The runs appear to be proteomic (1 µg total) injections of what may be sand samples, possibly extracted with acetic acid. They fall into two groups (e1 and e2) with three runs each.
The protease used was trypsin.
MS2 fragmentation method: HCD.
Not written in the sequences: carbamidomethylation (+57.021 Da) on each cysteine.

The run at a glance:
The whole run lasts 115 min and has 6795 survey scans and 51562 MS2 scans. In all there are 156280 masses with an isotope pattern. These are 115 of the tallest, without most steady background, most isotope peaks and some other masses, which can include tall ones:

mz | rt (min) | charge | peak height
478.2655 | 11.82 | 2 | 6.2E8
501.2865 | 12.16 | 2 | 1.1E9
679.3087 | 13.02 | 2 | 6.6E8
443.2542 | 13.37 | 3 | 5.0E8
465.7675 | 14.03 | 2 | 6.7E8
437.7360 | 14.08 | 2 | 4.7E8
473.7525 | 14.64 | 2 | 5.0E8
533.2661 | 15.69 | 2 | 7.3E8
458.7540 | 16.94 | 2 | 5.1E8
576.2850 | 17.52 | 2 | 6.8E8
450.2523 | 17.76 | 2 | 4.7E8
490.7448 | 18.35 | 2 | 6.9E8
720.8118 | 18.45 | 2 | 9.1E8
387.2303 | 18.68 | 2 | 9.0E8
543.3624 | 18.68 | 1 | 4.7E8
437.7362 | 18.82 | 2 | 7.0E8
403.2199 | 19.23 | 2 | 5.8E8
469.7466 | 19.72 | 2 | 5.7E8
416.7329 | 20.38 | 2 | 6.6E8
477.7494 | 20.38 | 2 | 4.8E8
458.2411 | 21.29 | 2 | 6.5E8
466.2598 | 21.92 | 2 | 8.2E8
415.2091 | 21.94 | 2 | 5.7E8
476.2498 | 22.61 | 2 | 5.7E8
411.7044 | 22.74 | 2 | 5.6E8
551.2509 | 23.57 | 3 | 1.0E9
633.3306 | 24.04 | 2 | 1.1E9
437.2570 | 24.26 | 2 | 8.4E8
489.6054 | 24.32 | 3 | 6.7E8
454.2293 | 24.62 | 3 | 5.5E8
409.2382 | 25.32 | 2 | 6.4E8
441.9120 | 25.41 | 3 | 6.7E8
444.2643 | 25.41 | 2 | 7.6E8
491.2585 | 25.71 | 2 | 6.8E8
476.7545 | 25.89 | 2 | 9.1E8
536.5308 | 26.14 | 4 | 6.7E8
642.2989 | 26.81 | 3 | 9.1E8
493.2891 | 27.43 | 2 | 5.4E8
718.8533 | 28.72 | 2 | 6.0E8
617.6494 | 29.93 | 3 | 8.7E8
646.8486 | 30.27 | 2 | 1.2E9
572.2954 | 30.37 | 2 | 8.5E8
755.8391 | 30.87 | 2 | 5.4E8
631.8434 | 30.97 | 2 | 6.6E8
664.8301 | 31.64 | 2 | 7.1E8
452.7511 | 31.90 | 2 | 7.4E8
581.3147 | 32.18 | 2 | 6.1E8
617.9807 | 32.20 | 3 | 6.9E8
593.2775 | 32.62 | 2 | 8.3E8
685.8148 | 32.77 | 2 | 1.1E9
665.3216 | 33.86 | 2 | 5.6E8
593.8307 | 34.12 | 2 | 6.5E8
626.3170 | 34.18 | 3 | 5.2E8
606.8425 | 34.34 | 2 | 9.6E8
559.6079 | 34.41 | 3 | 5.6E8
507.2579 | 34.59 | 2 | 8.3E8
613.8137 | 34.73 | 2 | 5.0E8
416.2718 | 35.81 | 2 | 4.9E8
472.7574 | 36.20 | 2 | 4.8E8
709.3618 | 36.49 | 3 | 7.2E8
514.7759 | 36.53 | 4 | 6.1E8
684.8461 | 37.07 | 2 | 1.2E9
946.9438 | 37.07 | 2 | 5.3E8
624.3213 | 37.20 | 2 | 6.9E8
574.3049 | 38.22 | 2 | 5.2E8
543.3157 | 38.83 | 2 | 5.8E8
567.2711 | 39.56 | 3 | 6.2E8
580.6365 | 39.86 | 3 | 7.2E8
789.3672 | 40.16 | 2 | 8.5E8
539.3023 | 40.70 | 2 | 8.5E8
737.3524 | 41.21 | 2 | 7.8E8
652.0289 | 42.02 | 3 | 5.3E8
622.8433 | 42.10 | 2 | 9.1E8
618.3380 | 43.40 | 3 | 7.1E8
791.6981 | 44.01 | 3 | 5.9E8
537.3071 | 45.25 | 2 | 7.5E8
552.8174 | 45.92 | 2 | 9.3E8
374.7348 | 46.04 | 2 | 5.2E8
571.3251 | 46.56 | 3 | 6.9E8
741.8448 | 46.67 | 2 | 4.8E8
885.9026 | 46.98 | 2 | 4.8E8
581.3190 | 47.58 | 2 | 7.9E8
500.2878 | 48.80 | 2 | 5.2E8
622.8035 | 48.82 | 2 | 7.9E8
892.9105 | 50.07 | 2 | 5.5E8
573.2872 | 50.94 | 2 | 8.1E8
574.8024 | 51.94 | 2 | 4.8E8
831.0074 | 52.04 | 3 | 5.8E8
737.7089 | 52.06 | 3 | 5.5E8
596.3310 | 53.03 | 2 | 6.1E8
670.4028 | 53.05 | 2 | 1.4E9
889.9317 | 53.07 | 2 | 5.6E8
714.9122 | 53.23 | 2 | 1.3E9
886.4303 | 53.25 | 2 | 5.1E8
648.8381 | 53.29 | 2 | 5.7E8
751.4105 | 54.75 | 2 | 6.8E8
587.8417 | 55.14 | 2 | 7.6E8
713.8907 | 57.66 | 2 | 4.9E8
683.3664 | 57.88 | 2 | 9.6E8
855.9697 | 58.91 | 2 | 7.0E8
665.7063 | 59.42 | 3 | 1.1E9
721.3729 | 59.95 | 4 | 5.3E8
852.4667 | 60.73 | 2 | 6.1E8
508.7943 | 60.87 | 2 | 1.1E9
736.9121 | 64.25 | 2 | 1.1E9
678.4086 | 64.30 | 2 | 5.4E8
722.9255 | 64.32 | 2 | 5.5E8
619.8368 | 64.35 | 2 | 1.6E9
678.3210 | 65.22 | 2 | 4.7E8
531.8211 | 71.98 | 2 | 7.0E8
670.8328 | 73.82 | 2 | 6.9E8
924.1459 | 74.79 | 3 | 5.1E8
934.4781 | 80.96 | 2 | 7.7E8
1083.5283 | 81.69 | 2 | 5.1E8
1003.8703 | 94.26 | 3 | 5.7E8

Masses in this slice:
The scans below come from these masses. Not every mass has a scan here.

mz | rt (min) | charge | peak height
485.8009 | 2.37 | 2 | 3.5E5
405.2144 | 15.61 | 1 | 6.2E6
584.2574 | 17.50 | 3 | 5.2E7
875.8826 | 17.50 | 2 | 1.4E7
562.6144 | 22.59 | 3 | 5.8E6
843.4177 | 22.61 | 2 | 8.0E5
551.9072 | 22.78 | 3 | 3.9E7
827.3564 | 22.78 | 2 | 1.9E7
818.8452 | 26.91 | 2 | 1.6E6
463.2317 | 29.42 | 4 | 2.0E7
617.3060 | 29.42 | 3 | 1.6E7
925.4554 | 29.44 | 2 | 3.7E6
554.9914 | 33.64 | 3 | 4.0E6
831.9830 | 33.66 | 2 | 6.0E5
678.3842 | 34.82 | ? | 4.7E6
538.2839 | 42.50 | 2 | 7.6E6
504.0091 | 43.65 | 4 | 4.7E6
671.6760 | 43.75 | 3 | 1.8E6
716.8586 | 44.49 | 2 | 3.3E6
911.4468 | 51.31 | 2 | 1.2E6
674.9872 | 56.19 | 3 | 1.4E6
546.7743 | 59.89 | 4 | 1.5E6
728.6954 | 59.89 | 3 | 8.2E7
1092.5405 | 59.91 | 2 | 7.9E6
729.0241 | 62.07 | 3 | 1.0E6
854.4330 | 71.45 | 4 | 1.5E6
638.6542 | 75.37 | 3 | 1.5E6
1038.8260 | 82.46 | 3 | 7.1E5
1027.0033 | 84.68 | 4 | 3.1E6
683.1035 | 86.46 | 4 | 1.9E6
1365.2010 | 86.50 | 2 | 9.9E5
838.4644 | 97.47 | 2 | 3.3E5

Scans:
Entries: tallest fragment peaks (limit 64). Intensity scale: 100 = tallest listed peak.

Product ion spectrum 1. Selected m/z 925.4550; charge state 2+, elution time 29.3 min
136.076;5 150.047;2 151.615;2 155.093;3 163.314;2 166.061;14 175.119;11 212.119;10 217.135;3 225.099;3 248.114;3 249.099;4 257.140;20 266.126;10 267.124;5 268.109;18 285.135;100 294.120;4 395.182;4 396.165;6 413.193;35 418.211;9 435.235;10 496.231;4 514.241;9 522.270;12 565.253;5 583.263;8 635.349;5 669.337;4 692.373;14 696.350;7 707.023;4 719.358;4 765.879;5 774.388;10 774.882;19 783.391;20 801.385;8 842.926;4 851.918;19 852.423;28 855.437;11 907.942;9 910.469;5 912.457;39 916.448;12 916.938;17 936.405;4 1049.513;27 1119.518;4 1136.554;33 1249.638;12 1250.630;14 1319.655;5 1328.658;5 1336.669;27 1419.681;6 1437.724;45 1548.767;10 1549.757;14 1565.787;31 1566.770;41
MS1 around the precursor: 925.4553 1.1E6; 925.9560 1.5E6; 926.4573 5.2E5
Candidate peptides:
- FHQTSLSHGYGLSPYR: secure, 99%
Assignments: 136.076 [Imm-Y] | 175.119 [y(1)] | 225.099 [int(SH)] | 257.140 [a(2)] | 266.126 [int(HQ)] | 267.124 [b(2)-H2O] | 285.135 [b(2)] | 395.182 [b(3)-H2O] | 396.165 [b(3)-NH3] | 413.193 [b(3)] | 418.211 [y(3)-NH3] | 435.235 [y(3)] | 496.231 [b(4)-H2O] | 514.241 [b(4)] | 522.270 [y(4)] | 583.263 [b(5)-H2O] | 635.349 [y(5)] | 692.373 [y(6)] | 696.350 [b(6)-H2O] | 719.358 [y(13)++] | 774.388 [y(14)-H2O++] | 774.882 [y(14)-NH3++] | 783.391 [y(14)++] | 801.385 [b(7)] | 842.926 [y(15)-H2O++] | 851.918 [y(15)++] | 852.423 [y(15)++ isotope] | 855.437 [y(7)] | 912.457 [y(8)] | 916.448 [precursor-H2O++] | 916.938 [precursor-NH3++] | 1049.513 [y(9)] | 1119.518 [y(10)-NH3] | 1136.554 [y(10)] | 1249.638 [y(11)] | 1319.655 [y(12)-NH3] | 1328.658 [b(12)] | 1336.669 [y(12)] | 1437.724 [y(13)] | 1548.767 [y(14)-NH3] | 1565.787 [y(14)]

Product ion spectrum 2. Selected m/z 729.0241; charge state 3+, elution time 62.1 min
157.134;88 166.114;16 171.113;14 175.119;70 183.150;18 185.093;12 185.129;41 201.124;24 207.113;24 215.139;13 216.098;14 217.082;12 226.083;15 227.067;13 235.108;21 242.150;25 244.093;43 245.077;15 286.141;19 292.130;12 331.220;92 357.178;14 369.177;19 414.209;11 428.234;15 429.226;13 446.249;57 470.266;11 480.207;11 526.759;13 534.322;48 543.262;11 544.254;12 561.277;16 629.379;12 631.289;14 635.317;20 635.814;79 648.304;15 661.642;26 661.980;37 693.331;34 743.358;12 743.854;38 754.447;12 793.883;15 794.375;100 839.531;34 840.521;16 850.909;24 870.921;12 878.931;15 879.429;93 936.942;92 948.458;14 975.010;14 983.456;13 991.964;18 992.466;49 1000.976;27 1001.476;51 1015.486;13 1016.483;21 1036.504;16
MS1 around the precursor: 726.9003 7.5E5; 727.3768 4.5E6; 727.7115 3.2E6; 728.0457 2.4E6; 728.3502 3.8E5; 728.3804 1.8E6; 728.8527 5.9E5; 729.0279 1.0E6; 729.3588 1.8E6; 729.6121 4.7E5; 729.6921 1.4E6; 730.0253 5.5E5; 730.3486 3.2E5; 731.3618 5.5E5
Candidate peptides:
- ALQDGLTTDFASGFISN(+0.98)DRR: secure, 98%
Assignments: 157.134 [a(2)] | 166.114 [y(2)++] | 171.113 [int(GL)] | 175.119 [y(1)] | 185.129 [b(2)] | 201.124 [int(IS)] | 215.139 [int(LT)] | 216.098 [int(ASG)] | 217.082 [int(TD)] | 242.150 [int(LQ)] | 244.093 [int(QD)] | 286.141 [int(DGL)] | 292.130 [int(SGF)] | 331.220 [y(2)] | 357.178 [int(LQD)] | 428.234 [y(3)-H2O] | 429.226 [y(3)-NH3] | 446.249 [y(3)] | 526.759 [y(9)++] | 543.262 [y(4)-H2O] | 544.254 [y(4)-NH3] | 561.277 [y(4)] | 635.814 [y(11)++] | 648.304 [y(5)] | 693.331 [y(12)++] | 743.854 [y(13)++] | 794.375 [y(14)++] | 850.909 [y(15)++] | 870.921 [y(16)-NH3++] | 879.429 [y(16)++] | 936.942 [y(17)++] | 948.458 [y(8)-NH3] | 991.964 [y(18)-H2O++] | 992.466 [y(18)-NH3++] | 1000.976 [y(18)++] | 1001.476 [y(18)++ isotope]

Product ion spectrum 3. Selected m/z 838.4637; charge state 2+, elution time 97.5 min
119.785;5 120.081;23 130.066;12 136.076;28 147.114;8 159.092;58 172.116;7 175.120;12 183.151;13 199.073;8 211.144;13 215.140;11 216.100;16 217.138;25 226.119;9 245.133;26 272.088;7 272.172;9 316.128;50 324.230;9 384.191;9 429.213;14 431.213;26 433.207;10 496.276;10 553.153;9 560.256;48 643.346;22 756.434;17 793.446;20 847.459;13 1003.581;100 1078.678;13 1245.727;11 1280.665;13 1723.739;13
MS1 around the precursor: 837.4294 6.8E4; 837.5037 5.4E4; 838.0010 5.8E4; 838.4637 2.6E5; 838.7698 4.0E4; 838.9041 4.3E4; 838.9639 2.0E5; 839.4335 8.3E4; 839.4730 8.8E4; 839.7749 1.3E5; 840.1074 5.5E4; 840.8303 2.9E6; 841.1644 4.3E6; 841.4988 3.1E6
Candidate peptides:
- MIWEIPIIGDFITK: probable, 90%
Assignments: 120.081 [Imm-F] | 147.114 [y(1)] | 159.092 [Imm-W] | 183.151 [int(IP-CO)] | 211.144 [int(IP)] | 215.140 [int(IT)] | 217.138 [a(2)] | 245.133 [b(2)] | 316.128 [int(WE)] | 324.230 [int(IPI)] | 429.213 [int(IWE)] | 431.213 [b(3)] | 433.207 [int(IGDF)] | 496.276 [int(PIIGD)] | 560.256 [b(4)] | 643.346 [int(PIIGDF)] | 793.446 [y(7)] | 1003.581 [y(9)]

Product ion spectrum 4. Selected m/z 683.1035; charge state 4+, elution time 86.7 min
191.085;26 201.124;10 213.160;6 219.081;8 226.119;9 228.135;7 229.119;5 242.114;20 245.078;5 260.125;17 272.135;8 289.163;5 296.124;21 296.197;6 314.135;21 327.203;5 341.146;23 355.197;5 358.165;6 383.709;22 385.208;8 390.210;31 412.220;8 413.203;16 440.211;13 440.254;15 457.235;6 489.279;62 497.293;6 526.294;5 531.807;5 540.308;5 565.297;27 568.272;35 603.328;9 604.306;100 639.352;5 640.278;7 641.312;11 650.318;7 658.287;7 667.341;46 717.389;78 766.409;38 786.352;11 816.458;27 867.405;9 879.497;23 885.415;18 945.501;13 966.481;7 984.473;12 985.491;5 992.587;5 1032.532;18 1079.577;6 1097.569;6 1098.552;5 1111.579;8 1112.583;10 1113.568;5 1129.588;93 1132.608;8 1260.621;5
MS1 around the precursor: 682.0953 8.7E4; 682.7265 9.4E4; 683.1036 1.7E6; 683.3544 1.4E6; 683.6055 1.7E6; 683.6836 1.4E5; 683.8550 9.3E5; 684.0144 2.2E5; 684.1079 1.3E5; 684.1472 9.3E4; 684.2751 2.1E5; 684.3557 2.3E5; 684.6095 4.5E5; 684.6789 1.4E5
Candidate peptides:
- SMPQDVQVVLLSATMPSEVLDVTNR: secure, 99%
Assignments: 191.085 [a(2)] | 201.124 [int(LS)] | 213.160 [int(VL)] | 219.081 [b(2)] | 226.119 [int(PQ)] | 228.135 [int(VQ)] | 229.119 [int(EV)] | 242.114 [int(SAT-H2O)] | 260.125 [int(SAT)] | 272.135 [y(2)-NH3] | 289.163 [y(2)] | 296.124 [int(PSE-H2O)] | 314.135 [int(PSE)] | 327.203 [int(VQV)] | 341.146 [int(PQD)] | 390.210 [y(3)] | 413.203 [int(PSEV)] | 440.211 [int(PQDV)] | 489.279 [y(4)] | 565.297 [y(10)++] | 568.272 [int(PQDVQ)] | 604.306 [y(5)] | 640.278 [b(6)-H2O] | 641.312 [int(PSEVLD)] | 658.287 [b(6)] | 667.341 [int(PQDVQV)] | 717.389 [y(6)] | 786.352 [b(7)] | 816.458 [y(7)] | 867.405 [b(8)-H2O] | 885.415 [b(8)] | 945.501 [y(8)] | 966.481 [b(9)-H2O] | 1032.532 [y(9)] | 1097.569 [b(10)] | 1111.579 [y(10)-H2O] | 1112.583 [y(10)-H2O isotope] | 1129.588 [y(10)] | 1260.621 [y(11)]

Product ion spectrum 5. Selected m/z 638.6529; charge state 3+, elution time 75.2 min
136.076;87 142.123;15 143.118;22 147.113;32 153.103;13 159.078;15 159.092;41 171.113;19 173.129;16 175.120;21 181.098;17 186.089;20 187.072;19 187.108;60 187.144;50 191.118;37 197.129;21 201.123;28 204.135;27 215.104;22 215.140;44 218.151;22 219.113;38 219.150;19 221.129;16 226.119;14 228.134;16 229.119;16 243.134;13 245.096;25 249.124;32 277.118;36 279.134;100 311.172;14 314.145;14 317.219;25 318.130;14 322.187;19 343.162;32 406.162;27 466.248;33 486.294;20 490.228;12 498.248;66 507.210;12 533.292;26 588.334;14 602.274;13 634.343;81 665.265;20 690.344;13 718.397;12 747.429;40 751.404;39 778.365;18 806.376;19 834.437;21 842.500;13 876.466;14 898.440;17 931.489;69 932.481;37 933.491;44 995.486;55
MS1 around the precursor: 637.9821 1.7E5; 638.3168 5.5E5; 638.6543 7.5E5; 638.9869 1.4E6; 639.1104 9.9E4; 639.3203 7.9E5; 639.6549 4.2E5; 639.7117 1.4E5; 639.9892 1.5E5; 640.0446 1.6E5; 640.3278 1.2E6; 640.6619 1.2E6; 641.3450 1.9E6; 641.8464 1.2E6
Candidate peptides:
- LTFEEWLPM(+15.99)YEQLAK: secure, 99%
Assignments: 136.076 [Imm-Y] | 147.113 [y(1)] | 159.092 [Imm-W] | 187.144 [a(2)] | 197.129 [b(2)-H2O] | 201.123 [y(2)-NH3] | 215.140 [b(2)] | 218.151 [y(2)] | 406.162 [int(FEE)] | 466.248 [y(8)-CH4SO++] | 498.248 [y(8)++] | 507.210 [int(TFEE)] | 588.334 [y(5)] | 665.265 [int(PM(+15.99)YEQ)] | 751.404 [y(6)] | 806.376 [b(6)] | 834.437 [y(7)-CH4SO] | 898.440 [y(7)] | 931.489 [y(8)-CH4SO] | 995.486 [y(8)]

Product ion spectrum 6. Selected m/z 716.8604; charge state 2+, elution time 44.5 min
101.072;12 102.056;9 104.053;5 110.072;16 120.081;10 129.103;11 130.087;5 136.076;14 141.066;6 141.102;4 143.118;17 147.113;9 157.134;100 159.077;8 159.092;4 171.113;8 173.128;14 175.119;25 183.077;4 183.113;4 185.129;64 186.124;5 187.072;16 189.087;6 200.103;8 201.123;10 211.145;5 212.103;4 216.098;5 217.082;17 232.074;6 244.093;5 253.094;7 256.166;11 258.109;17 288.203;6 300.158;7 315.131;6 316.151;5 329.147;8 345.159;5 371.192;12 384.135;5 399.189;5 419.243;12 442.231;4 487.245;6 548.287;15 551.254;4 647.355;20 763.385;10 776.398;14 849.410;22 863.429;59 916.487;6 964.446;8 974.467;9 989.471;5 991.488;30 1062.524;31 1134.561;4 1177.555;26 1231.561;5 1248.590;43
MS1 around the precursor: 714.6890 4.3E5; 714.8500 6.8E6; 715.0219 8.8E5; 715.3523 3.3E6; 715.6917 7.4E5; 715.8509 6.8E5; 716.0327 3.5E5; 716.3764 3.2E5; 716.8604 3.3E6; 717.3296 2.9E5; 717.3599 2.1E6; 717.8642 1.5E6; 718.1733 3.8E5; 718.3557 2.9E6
Candidate peptides:
- AIADAQSEVEMLR: secure, 99%
Assignments: 101.072 [Imm-Q] | 102.056 [Imm-E] | 104.053 [Imm-M] | 157.134 [a(2)] | 159.077 [int(AD-CO)] | 175.119 [y(1)] | 185.129 [b(2)] | 187.072 [int(AD)] | 189.087 [int(SE-CO)] | 200.103 [int(AQ)] | 216.098 [int(QS)] | 217.082 [int(SE)] | 256.166 [b(3)] | 258.109 [int(ADA)] | 288.203 [y(2)] | 300.158 [int(IAD)] | 315.131 [int(DAQ)] | 316.151 [int(SEV)] | 371.192 [b(4)] | 419.243 [y(3)] | 442.231 [b(5)] | 487.245 [y(8)-H2O++] | 548.287 [y(4)] | 647.355 [y(5)] | 776.398 [y(6)] | 863.429 [y(7)] | 974.467 [y(8)-NH3] | 991.488 [y(8)] | 1062.524 [y(9)] | 1177.555 [y(10)] | 1231.561 [y(11)-NH3] | 1248.590 [y(11)]

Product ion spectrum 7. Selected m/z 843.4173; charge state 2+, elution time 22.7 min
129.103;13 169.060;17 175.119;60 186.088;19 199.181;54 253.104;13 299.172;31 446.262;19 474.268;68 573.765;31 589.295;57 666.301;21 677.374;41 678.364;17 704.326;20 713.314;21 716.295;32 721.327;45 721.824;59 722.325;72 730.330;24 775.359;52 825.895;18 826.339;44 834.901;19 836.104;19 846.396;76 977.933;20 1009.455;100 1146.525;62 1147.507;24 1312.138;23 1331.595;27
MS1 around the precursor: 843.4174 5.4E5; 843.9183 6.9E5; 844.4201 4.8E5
Candidate peptides:
- LIQGQHYAADDVAER: secure, 99%
Assignments: 175.119 [y(1)] | 186.088 [int(QG)] | 199.181 [a(2)] | 299.172 [int(IQG)] | 474.268 [y(4)] | 573.765 [y(10)++] | 589.295 [y(5)] | 666.301 [y(12)++] | 677.374 [b(6)] | 704.326 [y(6)] | 721.327 [y(13)-H2O++] | 721.824 [y(13)-NH3++] | 722.325 [y(13)-NH3++ isotope] | 730.330 [y(13)++] | 775.359 [y(7)] | 834.901 [precursor-NH3++] | 846.396 [y(8)] | 1009.455 [y(9)] | 1146.525 [y(10)] | 1331.595 [y(12)]

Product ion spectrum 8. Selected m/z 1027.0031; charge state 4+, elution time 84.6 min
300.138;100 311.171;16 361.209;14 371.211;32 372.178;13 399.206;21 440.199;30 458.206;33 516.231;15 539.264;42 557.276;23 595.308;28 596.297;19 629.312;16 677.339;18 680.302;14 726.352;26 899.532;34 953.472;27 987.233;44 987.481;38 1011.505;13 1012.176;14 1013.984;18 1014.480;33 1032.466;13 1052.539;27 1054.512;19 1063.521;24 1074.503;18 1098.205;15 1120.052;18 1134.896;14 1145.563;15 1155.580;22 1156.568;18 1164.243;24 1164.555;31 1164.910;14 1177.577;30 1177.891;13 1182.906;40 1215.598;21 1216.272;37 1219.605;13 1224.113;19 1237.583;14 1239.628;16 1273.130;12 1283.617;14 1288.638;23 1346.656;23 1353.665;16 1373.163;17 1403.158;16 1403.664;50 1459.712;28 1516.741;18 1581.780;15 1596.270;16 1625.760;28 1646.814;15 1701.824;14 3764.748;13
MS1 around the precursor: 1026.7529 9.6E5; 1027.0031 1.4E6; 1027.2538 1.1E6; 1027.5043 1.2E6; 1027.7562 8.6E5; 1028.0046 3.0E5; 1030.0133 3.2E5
Candidate peptides:
- GTPMAVGSLEEIIDDQHAIVSTNVGSEHYVNIMSFVDK as its M+2 isotope: probable, 90%
Assignments: 300.138 [int(PMA)] | 361.209 [y(3)] | 372.178 [int(LEE)] | 399.206 [int(PMAV)] | 440.199 [b(5)-H2O] | 458.206 [b(5)] | 539.264 [b(6)-H2O] | 557.276 [b(6)] | 595.308 [y(5)] | 596.297 [b(7)-H2O] | 726.352 [y(6)] | 953.472 [y(8)] | 1013.984 [y(18)++] | 1014.480 [y(18)++ isotope] | 1052.539 [y(9)] | 1054.512 [y(19)-H2O++] | 1063.521 [y(19)++] | 1120.052 [y(20)++] | 1134.896 [y(30)+++] | 1155.580 [y(21)++] | 1182.906 [y(32)+++] | 1215.598 [y(10)] | 1224.113 [y(22)++] | 1239.628 [b(24)++] | 1403.158 [y(25)++] | 1403.664 [y(25)++ isotope] | 1459.712 [y(26)++] | 1625.760 [y(14)] | 1701.824 [y(30)++]

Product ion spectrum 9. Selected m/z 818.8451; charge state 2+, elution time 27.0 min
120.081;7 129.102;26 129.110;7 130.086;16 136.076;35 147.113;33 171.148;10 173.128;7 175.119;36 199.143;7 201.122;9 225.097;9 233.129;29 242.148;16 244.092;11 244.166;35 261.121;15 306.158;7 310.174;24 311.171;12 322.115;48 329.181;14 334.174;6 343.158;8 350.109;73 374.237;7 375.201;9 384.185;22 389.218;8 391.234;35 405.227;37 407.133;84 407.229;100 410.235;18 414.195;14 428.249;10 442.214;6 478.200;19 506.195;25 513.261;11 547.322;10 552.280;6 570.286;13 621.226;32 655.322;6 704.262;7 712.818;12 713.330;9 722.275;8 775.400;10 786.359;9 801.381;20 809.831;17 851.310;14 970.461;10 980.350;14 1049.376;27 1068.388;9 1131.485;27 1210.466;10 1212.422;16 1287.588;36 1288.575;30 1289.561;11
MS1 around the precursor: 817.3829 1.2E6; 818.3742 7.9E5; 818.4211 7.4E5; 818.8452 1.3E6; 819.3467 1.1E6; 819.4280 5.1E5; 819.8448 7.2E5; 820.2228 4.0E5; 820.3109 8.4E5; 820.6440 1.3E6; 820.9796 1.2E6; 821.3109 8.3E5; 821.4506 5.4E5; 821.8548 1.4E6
Candidate peptides:
- DN(-17.03)HGVDTEESYPYK: favoured, 75%
Assignments: 129.102 [y(1)-H2O] | 130.086 [y(1)-NH3] | 136.076 [Imm-Y] | 147.113 [y(1)] | 233.129 [int(YP-CO)] | 261.121 [int(YP)] | 310.174 [y(2)] | 322.115 [a(3)] | 350.109 [b(3)] | 389.218 [y(3)-H2O] | 407.133 [b(4)] | 407.229 [y(3)] | 478.200 [a(5)] | 506.195 [b(5)] | 552.280 [y(4)-H2O] | 570.286 [y(4)] | 621.226 [b(6)] | 704.262 [b(7)-H2O] | 712.818 [y(12)++] | 722.275 [b(7)] | 786.359 [y(6)] | 809.831 [precursor-H2O++] | 851.310 [b(8)] | 980.350 [b(9)] | 1049.376 [b(10)-H2O] | 1131.485 [y(9)] | 1212.422 [b(11)-H2O] | 1287.588 [y(11)]

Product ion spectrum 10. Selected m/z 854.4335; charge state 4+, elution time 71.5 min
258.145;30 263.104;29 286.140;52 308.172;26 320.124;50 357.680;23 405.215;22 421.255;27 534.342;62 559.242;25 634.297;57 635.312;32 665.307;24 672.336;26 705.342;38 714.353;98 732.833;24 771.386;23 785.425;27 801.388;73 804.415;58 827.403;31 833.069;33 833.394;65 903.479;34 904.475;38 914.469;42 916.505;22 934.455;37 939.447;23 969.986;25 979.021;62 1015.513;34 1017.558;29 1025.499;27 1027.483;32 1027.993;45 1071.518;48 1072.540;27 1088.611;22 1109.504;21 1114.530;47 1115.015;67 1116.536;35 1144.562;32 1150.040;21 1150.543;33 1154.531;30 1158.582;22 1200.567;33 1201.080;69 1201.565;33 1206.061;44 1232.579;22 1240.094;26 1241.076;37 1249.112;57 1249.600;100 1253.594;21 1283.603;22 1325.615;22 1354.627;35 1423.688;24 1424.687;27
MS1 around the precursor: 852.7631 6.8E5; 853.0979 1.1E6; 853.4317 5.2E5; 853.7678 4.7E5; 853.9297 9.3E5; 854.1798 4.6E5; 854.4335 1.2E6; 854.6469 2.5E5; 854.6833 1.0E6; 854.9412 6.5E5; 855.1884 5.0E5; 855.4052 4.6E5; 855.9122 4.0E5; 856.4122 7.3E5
Candidate peptides:
- LGHLLPIVGNIHDSVDFEWQETLSPGEQQR: probable, 90%
Assignments: 308.172 [b(3)] | 357.680 [y(6)++] | 421.255 [b(4)] | 534.342 [b(5)] | 714.353 [y(6)] | 801.388 [y(7)] | 914.469 [y(8)] | 979.021 [b(18)++] | 1015.513 [y(9)] | 1144.562 [y(10)]

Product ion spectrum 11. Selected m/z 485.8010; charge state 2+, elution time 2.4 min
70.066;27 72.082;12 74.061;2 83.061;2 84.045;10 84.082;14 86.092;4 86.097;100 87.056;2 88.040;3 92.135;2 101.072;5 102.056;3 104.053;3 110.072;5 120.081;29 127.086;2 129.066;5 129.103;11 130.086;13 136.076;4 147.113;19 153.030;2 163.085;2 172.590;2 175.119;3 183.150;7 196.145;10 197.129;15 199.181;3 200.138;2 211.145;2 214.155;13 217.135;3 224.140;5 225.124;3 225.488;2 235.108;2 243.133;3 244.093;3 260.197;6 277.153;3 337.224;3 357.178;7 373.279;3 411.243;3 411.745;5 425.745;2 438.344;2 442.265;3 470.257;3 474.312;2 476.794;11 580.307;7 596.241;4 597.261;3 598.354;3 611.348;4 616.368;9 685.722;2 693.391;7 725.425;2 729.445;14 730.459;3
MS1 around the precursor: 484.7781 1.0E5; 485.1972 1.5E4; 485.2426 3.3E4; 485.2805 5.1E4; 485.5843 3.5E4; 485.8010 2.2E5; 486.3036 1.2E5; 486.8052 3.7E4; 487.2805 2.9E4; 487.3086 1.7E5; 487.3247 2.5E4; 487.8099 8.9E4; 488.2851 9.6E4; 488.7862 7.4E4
Candidate peptides:
- QIIENLLK: secure, 98%
Assignments: 84.045 [Imm-E-H2O] | 84.082 [Imm-K-NH3] | 86.097 [Imm-L/I] | 87.056 [Imm-N] | 101.072 [a(1)] | 102.056 [Imm-E] | 129.103 [y(1)-H2O] | 130.086 [y(1)-NH3] | 147.113 [y(1)] | 214.155 [a(2)] | 224.140 [b(2)-H2O] | 225.124 [b(2)-NH3] | 243.133 [int(IE)] | 244.093 [int(EN)] | 260.197 [y(2)] | 337.224 [b(3)-H2O] | 357.178 [int(IEN)] | 373.279 [y(3)] | 476.794 [precursor-H2O++] | 580.307 [b(5)-H2O] | 598.354 [y(5)-H2O] | 616.368 [y(5)] | 693.391 [b(6)-H2O] | 729.445 [y(6)]

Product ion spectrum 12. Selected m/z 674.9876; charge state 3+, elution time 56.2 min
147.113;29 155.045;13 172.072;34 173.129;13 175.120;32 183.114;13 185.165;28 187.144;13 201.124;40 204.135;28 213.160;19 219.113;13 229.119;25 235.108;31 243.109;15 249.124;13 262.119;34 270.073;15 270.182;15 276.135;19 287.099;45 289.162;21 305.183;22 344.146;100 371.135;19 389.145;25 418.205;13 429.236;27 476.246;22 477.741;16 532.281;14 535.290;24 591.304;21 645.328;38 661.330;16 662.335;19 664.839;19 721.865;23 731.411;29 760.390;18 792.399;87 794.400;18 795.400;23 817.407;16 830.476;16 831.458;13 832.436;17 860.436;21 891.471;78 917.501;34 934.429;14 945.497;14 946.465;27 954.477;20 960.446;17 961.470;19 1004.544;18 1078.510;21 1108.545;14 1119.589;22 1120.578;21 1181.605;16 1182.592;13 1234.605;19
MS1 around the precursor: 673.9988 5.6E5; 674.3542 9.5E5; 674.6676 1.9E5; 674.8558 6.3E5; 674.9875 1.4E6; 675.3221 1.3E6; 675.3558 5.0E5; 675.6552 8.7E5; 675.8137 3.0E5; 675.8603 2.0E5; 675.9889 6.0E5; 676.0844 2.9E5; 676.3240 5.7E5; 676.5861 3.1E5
Candidate peptides:
- GNDFFNFGGLHNNLGNTGK: secure, 99%
Assignments: 147.113 [y(1)] | 155.045 [b(2)-NH3] | 172.072 [b(2)] | 204.135 [y(2)] | 262.119 [int(FGG)] | 270.073 [b(3)-NH3] | 287.099 [b(3)] | 305.183 [y(3)] | 476.246 [y(5)] | 477.741 [y(9)++] | 591.304 [y(12)++] | 664.839 [y(13)++] | 721.865 [y(14)++] | 795.400 [y(15)++] | 817.407 [y(8)] | 954.477 [y(9)] | 1181.605 [y(12)]
Further peaks fit a co-eluting peptide: IDDIVFNLENR (2+), giving 175.120 [y(1)] | 229.119 [b(2)] | 289.162 [y(2)] | 344.146 [b(3)] | 418.205 [y(3)] | 645.328 [y(5)] | 792.399 [y(6)] | 891.471 [y(7)] | 1234.605 [y(10)]

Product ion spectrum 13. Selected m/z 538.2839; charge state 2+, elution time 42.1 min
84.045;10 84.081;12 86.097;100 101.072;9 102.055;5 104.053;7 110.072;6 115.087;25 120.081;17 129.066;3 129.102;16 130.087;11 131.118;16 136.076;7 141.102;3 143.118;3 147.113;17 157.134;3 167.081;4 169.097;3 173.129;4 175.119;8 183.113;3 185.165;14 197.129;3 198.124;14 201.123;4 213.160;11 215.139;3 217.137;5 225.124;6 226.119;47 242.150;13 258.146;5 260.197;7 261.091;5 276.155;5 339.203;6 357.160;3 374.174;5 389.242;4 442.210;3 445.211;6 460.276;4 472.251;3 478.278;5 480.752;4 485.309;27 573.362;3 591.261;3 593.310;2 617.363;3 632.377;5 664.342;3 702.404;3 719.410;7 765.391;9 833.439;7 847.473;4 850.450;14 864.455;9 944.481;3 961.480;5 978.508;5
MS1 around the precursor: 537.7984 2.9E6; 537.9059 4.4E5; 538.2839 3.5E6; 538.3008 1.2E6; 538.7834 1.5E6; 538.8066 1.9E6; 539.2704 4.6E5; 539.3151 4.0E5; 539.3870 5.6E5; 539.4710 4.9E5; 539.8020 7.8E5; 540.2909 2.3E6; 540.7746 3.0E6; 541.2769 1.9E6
Candidate peptides:
- PQMSFPQLK: secure, 99%
Assignments: 84.045 [Imm-Q-NH3] | 84.081 [Imm-K-NH3] | 86.097 [Imm-L/I] | 101.072 [Imm-Q] | 104.053 [Imm-M] | 120.081 [Imm-F] | 129.102 [y(1)-H2O] | 130.087 [y(1)-NH3] | 147.113 [y(1)] | 198.124 [a(2)] | 226.119 [b(2)] | 242.150 [int(QL)] | 260.197 [y(2)] | 339.203 [int(PQL)] | 357.160 [b(3)] | 480.752 [y(8)-H2O++] | 485.309 [y(4)] | 591.261 [b(5)] | 632.377 [y(5)] | 719.410 [y(6)] | 850.450 [y(7)] | 961.480 [y(8)-NH3] | 978.508 [y(8)]

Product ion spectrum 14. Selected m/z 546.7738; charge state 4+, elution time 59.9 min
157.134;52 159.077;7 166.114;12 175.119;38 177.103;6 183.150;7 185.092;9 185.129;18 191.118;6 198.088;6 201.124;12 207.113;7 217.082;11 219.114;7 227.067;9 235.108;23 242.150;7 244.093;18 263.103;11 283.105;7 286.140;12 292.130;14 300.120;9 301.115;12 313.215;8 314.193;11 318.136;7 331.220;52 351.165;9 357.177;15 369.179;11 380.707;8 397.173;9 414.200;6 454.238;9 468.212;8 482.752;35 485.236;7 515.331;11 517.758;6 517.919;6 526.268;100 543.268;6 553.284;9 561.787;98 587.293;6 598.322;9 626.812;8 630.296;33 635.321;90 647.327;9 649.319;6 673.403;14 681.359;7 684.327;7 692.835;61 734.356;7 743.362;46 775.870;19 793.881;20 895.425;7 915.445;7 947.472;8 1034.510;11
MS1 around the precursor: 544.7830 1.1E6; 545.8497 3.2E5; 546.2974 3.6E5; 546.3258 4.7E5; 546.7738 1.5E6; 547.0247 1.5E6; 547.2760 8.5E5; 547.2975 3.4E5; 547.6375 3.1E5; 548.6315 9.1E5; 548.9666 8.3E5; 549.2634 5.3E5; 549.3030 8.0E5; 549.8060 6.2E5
Against scan 2, this peptide measures about 0.98 Da lighter. Recurring here: that scan's b(2), y(1), y(2) and y(2)++. Shifted by that mass, divided by the ion's charge: that scan's y(5) to 647.327, y(9)++ to 526.268, y(11)++ to 635.321, y(12)++ to 692.835, y(13)++ to 743.362.
Candidate peptides:
- ALQDGLTTDFASGFISNDRR: secure, 99%
Assignments: 157.134 [a(2)] | 159.077 [int(AS)] | 166.114 [y(2)++] | 175.119 [y(1)] | 185.129 [b(2)] | 191.118 [int(FA-CO)] | 201.124 [int(IS)] | 217.082 [int(TD)] | 219.114 [int(FA)] | 235.108 [int(DF-CO)] | 242.150 [int(LQ)] | 244.093 [int(QD)] | 263.103 [int(DF)] | 286.140 [int(DGL)] | 292.130 [int(SGF)] | 301.115 [int(QDG)] | 314.193 [y(2)-NH3] | 331.220 [y(2)] | 357.177 [int(LQD)] | 380.707 [y(6)++] | 414.200 [int(LQDG)] | 454.238 [y(7)++] | 468.212 [b(5)-NH3] | 482.752 [y(8)++] | 485.236 [b(5)] | 517.758 [y(9)-NH3++] | 526.268 [y(9)++] | 543.268 [y(4)-NH3] | 561.787 [y(10)++] | 598.322 [b(6)] | 626.812 [y(11)-NH3++] | 630.296 [y(5)-NH3] | 635.321 [y(11)++] | 647.327 [y(5)] | 681.359 [b(7)-H2O] | 684.327 [y(12)-NH3++] | 692.835 [y(12)++] | 734.356 [y(13)-H2O++] | 743.362 [y(13)++] | 793.881 [y(14)++] | 915.445 [b(9)] | 947.472 [y(8)-NH3] | 1034.510 [y(9)-NH3]

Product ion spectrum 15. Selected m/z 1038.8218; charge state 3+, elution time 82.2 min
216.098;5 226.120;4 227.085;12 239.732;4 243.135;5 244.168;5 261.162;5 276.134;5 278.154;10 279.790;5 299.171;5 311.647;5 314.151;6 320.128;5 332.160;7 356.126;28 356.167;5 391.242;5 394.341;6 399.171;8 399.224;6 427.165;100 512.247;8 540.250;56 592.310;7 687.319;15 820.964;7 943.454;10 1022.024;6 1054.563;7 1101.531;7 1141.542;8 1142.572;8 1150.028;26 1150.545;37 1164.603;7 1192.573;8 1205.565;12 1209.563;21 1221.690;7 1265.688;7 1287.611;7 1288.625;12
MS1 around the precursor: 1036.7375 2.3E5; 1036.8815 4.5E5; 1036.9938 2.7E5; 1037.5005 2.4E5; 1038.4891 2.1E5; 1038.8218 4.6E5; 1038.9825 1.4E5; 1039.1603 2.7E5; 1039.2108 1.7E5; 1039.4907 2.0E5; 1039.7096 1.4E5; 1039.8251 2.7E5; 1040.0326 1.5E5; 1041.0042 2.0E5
Candidate peptides: no peptide assigned

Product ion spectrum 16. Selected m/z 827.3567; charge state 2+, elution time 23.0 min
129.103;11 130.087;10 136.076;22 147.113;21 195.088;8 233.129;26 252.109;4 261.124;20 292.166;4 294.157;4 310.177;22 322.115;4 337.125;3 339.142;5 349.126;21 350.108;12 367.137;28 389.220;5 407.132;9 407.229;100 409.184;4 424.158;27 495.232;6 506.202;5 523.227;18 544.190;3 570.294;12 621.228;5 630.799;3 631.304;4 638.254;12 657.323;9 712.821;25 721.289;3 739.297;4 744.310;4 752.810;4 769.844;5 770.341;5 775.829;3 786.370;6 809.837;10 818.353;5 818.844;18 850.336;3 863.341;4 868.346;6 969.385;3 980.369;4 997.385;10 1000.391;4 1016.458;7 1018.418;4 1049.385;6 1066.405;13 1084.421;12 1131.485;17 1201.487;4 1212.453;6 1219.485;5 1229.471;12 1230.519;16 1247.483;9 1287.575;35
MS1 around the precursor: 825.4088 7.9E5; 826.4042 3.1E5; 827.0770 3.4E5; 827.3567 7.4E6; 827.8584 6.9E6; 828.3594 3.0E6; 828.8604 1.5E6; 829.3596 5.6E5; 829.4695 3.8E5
Candidate peptides:
- DNHGVDTEESYPYK: secure, 99%
Assignments: 129.103 [y(1)-H2O] | 130.087 [y(1)-NH3] | 136.076 [Imm-Y] | 147.113 [y(1)] | 195.088 [int(HG)] | 233.129 [int(YP-CO)] | 252.109 [int(NH)] | 261.124 [int(YP)] | 292.166 [y(2)-H2O] | 294.157 [int(HGV)] | 310.177 [y(2)] | 339.142 [a(3)] | 349.126 [b(3)-H2O] | 350.108 [b(3)-NH3] | 367.137 [b(3)] | 389.220 [y(3)-H2O] | 407.132 [b(4)-NH3] | 407.229 [y(3)] | 409.184 [int(HGVD)] | 424.158 [b(4)] | 495.232 [a(5)] | 506.202 [b(5)-NH3] | 523.227 [b(5)] | 570.294 [y(4)] | 621.228 [b(6)-NH3] | 638.254 [b(6)] | 657.323 [y(5)] | 712.821 [y(12)++] | 721.289 [b(7)-H2O] | 739.297 [b(7)] | 769.844 [y(13)++] | 770.341 [y(13)++ isotope] | 786.370 [y(6)] | 818.353 [precursor-H2O++] | 818.844 [precursor-NH3++] | 850.336 [b(8)-H2O] | 868.346 [b(8)] | 969.385 [a(9)] | 980.369 [b(9)-NH3] | 997.385 [b(9)] | 1016.458 [y(8)] | 1066.405 [b(10)-H2O] | 1084.421 [b(10)] | 1131.485 [y(9)] | 1219.485 [a(11)] | 1229.471 [b(11)-H2O] | 1247.483 [b(11)] | 1287.575 [y(11)]

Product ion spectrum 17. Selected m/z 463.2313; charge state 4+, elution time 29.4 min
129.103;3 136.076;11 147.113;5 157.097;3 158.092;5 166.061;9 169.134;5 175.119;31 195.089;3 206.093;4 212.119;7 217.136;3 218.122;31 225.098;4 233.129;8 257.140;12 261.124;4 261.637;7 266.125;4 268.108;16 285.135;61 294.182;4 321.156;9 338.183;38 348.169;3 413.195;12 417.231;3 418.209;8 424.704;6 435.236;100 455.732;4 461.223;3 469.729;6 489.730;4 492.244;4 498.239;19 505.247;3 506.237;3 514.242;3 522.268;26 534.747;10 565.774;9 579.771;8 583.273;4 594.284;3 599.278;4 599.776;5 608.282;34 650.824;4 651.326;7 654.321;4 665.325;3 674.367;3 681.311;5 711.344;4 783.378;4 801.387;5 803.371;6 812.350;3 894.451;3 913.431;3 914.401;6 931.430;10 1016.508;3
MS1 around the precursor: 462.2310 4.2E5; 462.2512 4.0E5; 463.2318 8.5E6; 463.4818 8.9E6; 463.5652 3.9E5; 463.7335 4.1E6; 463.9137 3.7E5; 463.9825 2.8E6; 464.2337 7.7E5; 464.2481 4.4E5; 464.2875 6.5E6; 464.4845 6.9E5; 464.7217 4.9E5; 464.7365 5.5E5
Same neutral mass as scan 1, in a different charge state and at about the same time. The peaks in common include scan 1's b(2), b(3), b(4), b(7), y(1), y(3) and y(4).
Candidate peptides:
- FHQTSLSHGYGLSPYR: secure, 99%
Assignments: 136.076 [Imm-Y] | 158.092 [y(1)-NH3] | 175.119 [y(1)] | 195.089 [int(HG)] | 218.122 [y(3)++] | 225.098 [int(SH)] | 233.129 [int(PY-CO)] | 257.140 [a(2)] | 261.124 [int(PY)] | 261.637 [y(4)++] | 266.125 [int(HQ)] | 285.135 [b(2)] | 321.156 [y(2)-NH3] | 338.183 [y(2)] | 413.195 [b(3)] | 418.209 [y(3)-NH3] | 435.236 [y(3)] | 469.729 [b(8)++] | 489.730 [b(9)-NH3++] | 498.239 [b(9)++] | 514.242 [b(4)] | 522.268 [y(4)] | 579.771 [b(10)++] | 599.278 [b(11)-H2O++] | 599.776 [b(11)-H2O++ isotope] | 608.282 [b(11)++] | 674.367 [y(6)-H2O] | 801.387 [b(7)] | 894.451 [y(8)-H2O]

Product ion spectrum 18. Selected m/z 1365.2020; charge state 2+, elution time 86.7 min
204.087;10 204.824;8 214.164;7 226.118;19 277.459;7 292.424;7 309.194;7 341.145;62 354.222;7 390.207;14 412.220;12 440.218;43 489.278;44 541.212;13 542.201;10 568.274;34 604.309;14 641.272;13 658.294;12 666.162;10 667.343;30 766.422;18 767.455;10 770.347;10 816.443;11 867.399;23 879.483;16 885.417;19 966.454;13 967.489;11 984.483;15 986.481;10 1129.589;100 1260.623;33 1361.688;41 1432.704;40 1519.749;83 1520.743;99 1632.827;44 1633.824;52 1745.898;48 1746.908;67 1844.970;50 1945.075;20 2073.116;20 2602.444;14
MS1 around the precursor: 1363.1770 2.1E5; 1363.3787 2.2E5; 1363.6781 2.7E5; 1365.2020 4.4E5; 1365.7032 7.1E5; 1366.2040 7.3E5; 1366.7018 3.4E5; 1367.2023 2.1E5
Same neutral mass as scan 4, in a different charge state and at about the same time. Recurring here: scan 4's b(6), b(8), y(3), y(4), y(5), y(7), y(10) and y(11).
Candidate peptides:
- SMPQDVQVVLLSATMPSEVLDVTNR: secure, 99%
Assignments: 226.118 [int(PQ)] | 341.145 [int(PQD)] | 390.207 [y(3)] | 489.278 [y(4)] | 541.212 [b(5)-H2O] | 542.201 [b(5)-NH3] | 568.274 [int(PQDVQ)] | 604.309 [y(5)] | 641.272 [b(6)-NH3] | 658.294 [b(6)] | 667.343 [int(PQDVQV)] | 816.443 [y(7)] | 867.399 [b(8)-H2O] | 885.417 [b(8)] | 966.454 [b(9)-H2O] | 984.483 [b(9)] | 1129.589 [y(10)] | 1260.623 [y(11)] | 1361.688 [y(12)] | 1432.704 [y(13)] | 1519.749 [y(14)] | 1520.743 [y(14) isotope] | 1632.827 [y(15)] | 1633.824 [y(15) isotope] | 1745.898 [y(16)] | 1746.908 [y(16) isotope] | 1844.970 [y(17)]

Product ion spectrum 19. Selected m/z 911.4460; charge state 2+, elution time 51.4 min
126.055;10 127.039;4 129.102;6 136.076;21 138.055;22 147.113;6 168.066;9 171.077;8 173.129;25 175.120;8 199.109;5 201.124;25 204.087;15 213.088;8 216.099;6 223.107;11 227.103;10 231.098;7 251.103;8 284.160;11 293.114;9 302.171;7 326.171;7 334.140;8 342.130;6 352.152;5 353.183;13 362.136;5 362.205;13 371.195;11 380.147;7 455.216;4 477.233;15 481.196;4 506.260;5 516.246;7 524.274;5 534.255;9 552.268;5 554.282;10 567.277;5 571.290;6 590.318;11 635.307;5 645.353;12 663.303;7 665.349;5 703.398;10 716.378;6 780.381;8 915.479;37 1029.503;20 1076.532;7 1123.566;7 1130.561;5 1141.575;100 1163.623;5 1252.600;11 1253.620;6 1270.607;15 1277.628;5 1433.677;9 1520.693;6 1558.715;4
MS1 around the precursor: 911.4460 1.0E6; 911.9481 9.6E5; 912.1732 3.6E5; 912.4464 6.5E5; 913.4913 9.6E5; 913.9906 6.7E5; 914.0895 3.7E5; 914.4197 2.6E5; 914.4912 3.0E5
Candidate peptides:
- SLTSYEPEPDLLDGSAK: secure, 99%
Assignments: 129.102 [y(1)-H2O] | 136.076 [Imm-Y] | 147.113 [y(1)] | 173.129 [a(2)] | 199.109 [int(EP-CO)] | 201.124 [b(2)] | 213.088 [int(PD)] | 216.099 [int(GSA)] | 223.107 [int(SY-CO)] | 227.103 [int(EP)] | 251.103 [int(SY)] | 284.160 [b(3)-H2O] | 293.114 [int(YE)] | 302.171 [b(3)] | 326.171 [int(PDL)] | 334.140 [int(TSY-H2O)] | 342.130 [int(EPD)] | 352.152 [int(TSY)] | 362.136 [int(SYE-H2O)] | 362.205 [y(4)] | 371.195 [b(4)-H2O] | 380.147 [int(SYE)] | 455.216 [int(EPDL)] | 477.233 [y(5)] | 481.196 [int(TSYE)] | 524.274 [a(5)] | 534.255 [b(5)-H2O] | 552.268 [b(5)] | 554.282 [int(PDLLD)] | 571.290 [y(11)++] | 590.318 [y(6)] | 663.303 [b(6)-H2O] | 665.349 [int(PEPDLL)] | 703.398 [y(7)] | 915.479 [y(9)] | 1123.566 [y(11)-H2O] | 1141.575 [y(11)] | 1252.600 [y(12)-H2O] | 1270.607 [y(12)] | 1433.677 [y(13)]

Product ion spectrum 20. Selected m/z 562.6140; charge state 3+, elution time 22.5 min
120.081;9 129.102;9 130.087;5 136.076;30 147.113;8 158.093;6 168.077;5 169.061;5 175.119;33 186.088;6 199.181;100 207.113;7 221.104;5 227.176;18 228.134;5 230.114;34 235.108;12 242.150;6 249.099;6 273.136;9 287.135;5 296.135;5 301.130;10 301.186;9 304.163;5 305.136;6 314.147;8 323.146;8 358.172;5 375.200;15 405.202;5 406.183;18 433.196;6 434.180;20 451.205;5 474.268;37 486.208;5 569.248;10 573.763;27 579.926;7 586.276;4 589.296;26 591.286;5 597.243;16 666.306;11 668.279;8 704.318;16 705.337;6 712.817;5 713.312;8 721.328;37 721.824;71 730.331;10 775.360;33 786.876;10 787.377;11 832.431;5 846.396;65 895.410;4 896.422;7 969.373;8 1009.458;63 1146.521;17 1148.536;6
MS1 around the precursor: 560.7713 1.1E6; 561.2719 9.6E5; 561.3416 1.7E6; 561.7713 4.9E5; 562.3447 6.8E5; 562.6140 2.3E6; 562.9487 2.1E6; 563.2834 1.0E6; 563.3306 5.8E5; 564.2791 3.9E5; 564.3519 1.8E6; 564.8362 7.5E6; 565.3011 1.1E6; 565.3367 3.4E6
The same neutral mass as scan 7, at another charge and at about the same time. The peaks in common include scan 7's y(6), y(7), y(8), y(9), y(10), y(10)++, y(12)++ and y(13)++.
Candidate peptides:
- LIQGQHYAADDVAER: secure, 99%
Assignments: 136.076 [Imm-Y] | 158.093 [y(1)-NH3] | 175.119 [y(1)] | 186.088 [int(QG)] | 199.181 [a(2)] | 207.113 [int(YA-CO)] | 227.176 [b(2)] | 235.108 [int(YA)] | 242.150 [int(IQ)] | 273.136 [int(HY-CO)] | 287.135 [y(2)-NH3] | 301.130 [int(HY)] | 304.163 [y(2)] | 314.147 [int(QGQ)] | 323.146 [int(GQH)] | 358.172 [y(3)-NH3] | 375.200 [y(3)] | 451.205 [int(QGQH)] | 474.268 [y(4)] | 486.208 [int(GQHY)] | 573.763 [y(10)++] | 589.296 [y(5)] | 666.306 [y(12)++] | 704.318 [y(6)] | 721.328 [y(13)-H2O++] | 721.824 [y(13)-NH3++] | 730.331 [y(13)++] | 775.360 [y(7)] | 786.876 [y(14)++] | 787.377 [y(14)++ isotope] | 846.396 [y(8)] | 1009.458 [y(9)] | 1146.521 [y(10)]

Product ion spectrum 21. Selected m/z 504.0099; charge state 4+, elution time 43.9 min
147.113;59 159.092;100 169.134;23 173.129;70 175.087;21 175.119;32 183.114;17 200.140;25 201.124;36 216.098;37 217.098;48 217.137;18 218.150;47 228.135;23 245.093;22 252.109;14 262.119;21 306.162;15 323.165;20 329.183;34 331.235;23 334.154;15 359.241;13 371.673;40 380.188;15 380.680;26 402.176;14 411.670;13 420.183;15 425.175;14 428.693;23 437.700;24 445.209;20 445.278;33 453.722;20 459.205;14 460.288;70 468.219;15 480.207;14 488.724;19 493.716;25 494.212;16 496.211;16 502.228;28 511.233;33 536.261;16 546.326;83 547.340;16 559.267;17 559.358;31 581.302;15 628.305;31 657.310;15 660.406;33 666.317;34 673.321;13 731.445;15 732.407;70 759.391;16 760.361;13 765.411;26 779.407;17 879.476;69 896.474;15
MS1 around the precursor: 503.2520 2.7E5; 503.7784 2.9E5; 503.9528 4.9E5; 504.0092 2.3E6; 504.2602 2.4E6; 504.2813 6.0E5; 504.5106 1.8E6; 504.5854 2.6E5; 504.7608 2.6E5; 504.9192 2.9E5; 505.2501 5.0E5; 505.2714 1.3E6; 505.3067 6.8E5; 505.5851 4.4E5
Candidate peptides:
- FNGGGHINHSIFWTNLAK: secure, 99%
Assignments: 147.113 [y(1)] | 159.092 [Imm-W] | 200.140 [y(2)-H2O] | 201.124 [y(2)-NH3] | 218.150 [y(2)] | 245.093 [b(2)-NH3] | 252.109 [int(GGH)] | 262.119 [b(2)] | 329.183 [int(TNL)] | 331.235 [y(3)] | 402.176 [int(WTN)] | 445.278 [y(4)] | 459.205 [b(9)-NH3++] | 502.228 [b(10)-H2O++] | 511.233 [b(10)++] | 546.326 [y(5)] | 559.267 [b(11)-NH3++] | 732.407 [y(6)] | 879.476 [y(7)]

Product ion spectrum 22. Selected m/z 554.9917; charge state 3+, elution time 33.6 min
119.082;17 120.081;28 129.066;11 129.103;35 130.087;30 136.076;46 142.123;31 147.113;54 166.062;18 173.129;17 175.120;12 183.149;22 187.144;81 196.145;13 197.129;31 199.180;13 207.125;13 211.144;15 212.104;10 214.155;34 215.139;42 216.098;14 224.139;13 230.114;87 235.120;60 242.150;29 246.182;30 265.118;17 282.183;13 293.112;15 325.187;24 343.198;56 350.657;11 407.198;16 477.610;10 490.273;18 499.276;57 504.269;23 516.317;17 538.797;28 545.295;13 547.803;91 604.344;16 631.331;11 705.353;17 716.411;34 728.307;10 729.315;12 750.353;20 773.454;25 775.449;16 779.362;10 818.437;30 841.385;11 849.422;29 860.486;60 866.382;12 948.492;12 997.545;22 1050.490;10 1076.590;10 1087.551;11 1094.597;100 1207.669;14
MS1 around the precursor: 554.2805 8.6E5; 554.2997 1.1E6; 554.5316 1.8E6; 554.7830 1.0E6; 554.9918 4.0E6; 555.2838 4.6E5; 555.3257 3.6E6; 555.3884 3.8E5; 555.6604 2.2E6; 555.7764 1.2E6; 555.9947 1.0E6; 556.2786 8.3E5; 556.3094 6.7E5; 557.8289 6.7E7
Candidate peptides:
- ITQILPHSGTVGNVVK: secure, 99%
Assignments: 129.103 [y(1)-H2O] | 130.087 [y(1)-NH3] | 147.113 [y(1)] | 173.129 [y(3)++] | 183.149 [int(LP-CO)] | 187.144 [a(2)] | 197.129 [b(2)-H2O] | 207.125 [int(PH-CO)] | 211.144 [int(LP)] | 212.104 [int(TQ-H2O)] | 214.155 [int(QI-CO)] | 215.139 [b(2)] | 230.114 [int(TQ)] | 235.120 [int(PH)] | 242.150 [int(QI)] | 246.182 [y(2)] | 325.187 [b(3)-H2O] | 343.198 [b(3)] | 490.273 [y(10)-H2O++] | 499.276 [y(10)++] | 516.317 [y(5)] | 538.797 [y(11)-H2O++] | 547.803 [y(11)++] | 604.344 [y(12)++] | 773.454 [y(8)] | 860.486 [y(9)] | 997.545 [y(10)] | 1076.590 [y(11)-H2O] | 1094.597 [y(11)]

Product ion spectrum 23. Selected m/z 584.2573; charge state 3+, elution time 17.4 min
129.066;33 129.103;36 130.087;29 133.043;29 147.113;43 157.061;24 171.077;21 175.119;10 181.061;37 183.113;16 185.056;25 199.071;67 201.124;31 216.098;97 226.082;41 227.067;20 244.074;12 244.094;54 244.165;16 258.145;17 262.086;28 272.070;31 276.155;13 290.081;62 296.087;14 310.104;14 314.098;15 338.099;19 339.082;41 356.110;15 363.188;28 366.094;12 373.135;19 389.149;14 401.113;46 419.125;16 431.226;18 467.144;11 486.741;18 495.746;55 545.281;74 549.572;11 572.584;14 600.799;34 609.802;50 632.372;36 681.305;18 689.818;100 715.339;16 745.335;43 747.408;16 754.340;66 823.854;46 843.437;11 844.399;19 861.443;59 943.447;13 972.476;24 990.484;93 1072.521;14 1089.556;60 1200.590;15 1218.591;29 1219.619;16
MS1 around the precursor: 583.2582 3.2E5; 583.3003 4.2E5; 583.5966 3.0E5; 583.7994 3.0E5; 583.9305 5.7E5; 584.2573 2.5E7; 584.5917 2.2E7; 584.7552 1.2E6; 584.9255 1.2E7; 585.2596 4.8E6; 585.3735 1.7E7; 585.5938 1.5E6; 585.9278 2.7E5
Candidate peptides:
- NEECEVENDRISEK: secure, 99%
Assignments: 129.103 [y(1)-H2O] | 130.087 [y(1)-NH3] | 133.043 [Imm-C(cam)] | 147.113 [y(1)] | 183.113 [int(IS-H2O)] | 201.124 [int(IS)] | 216.098 [a(2)] | 226.082 [b(2)-H2O] | 227.067 [b(2)-NH3] | 244.094 [b(2)] | 258.145 [y(2)-H2O] | 262.086 [int(EC-CO)] | 272.070 [int(EC-H2O)] | 276.155 [y(2)] | 290.081 [int(EC)] | 356.110 [b(3)-NH3] | 363.188 [y(3)] | 373.135 [b(3)] | 389.149 [int(CEV)] | 401.113 [int(EEC-H2O)] | 419.125 [int(EEC)] | 431.226 [y(7)++] | 486.741 [y(8)-H2O++] | 495.746 [y(8)++] | 545.281 [y(9)++] | 600.799 [y(10)-H2O++] | 609.802 [y(10)++] | 632.372 [y(5)] | 681.305 [y(11)-NH3++] | 689.818 [y(11)++] | 745.335 [y(12)-H2O++] | 754.340 [y(12)++] | 843.437 [y(7)-H2O] | 861.443 [y(7)] | 972.476 [y(8)-H2O] | 990.484 [y(8)] | 1072.521 [y(9)-NH3] | 1089.556 [y(9)] | 1200.590 [y(10)-H2O] | 1218.591 [y(10)]

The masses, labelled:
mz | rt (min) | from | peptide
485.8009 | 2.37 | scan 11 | QIIENLLK
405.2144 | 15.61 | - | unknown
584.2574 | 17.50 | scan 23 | NEECEVENDRISEK
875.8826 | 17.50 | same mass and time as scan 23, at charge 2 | NEECEVENDRISEK
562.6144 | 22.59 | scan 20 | LIQGQHYAADDVAER
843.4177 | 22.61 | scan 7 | LIQGQHYAADDVAER
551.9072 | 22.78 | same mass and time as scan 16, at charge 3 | DNHGVDTEESYPYK
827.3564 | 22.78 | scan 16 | DNHGVDTEESYPYK
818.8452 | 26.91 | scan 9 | DN(-17.03)HGVDTEESYPYK (uncertain)
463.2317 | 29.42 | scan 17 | FHQTSLSHGYGLSPYR
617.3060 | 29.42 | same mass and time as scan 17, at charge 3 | FHQTSLSHGYGLSPYR
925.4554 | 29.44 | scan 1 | FHQTSLSHGYGLSPYR
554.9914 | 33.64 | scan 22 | ITQILPHSGTVGNVVK
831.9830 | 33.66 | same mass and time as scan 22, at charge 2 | ITQILPHSGTVGNVVK
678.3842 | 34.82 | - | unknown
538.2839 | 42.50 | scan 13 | PQMSFPQLK
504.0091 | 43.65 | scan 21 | FNGGGHINHSIFWTNLAK
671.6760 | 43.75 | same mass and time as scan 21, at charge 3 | FNGGGHINHSIFWTNLAK
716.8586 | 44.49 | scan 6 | AIADAQSEVEMLR
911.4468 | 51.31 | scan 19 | SLTSYEPEPDLLDGSAK
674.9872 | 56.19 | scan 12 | GNDFFNFGGLHNNLGNTGK
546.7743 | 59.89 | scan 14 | ALQDGLTTDFASGFISNDRR
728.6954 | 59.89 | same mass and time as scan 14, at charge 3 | ALQDGLTTDFASGFISNDRR
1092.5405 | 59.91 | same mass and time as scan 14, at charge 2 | ALQDGLTTDFASGFISNDRR
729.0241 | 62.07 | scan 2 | ALQDGLTTDFASGFISN(+0.98)DRR
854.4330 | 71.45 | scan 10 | LGHLLPIVGNIHDSVDFEWQETLSPGEQQR
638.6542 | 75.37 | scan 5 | LTFEEWLPM(+15.99)YEQLAK
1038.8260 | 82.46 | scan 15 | unknown
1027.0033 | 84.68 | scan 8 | GTPMAVGSLEEIIDDQHAIVSTNVGSEHYVNIMSFVDK as its M+2 isotope
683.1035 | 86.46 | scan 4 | SMPQDVQVVLLSATMPSEVLDVTNR
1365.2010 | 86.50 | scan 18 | SMPQDVQVVLLSATMPSEVLDVTNR
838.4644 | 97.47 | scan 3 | MIWEIPIIGDFITK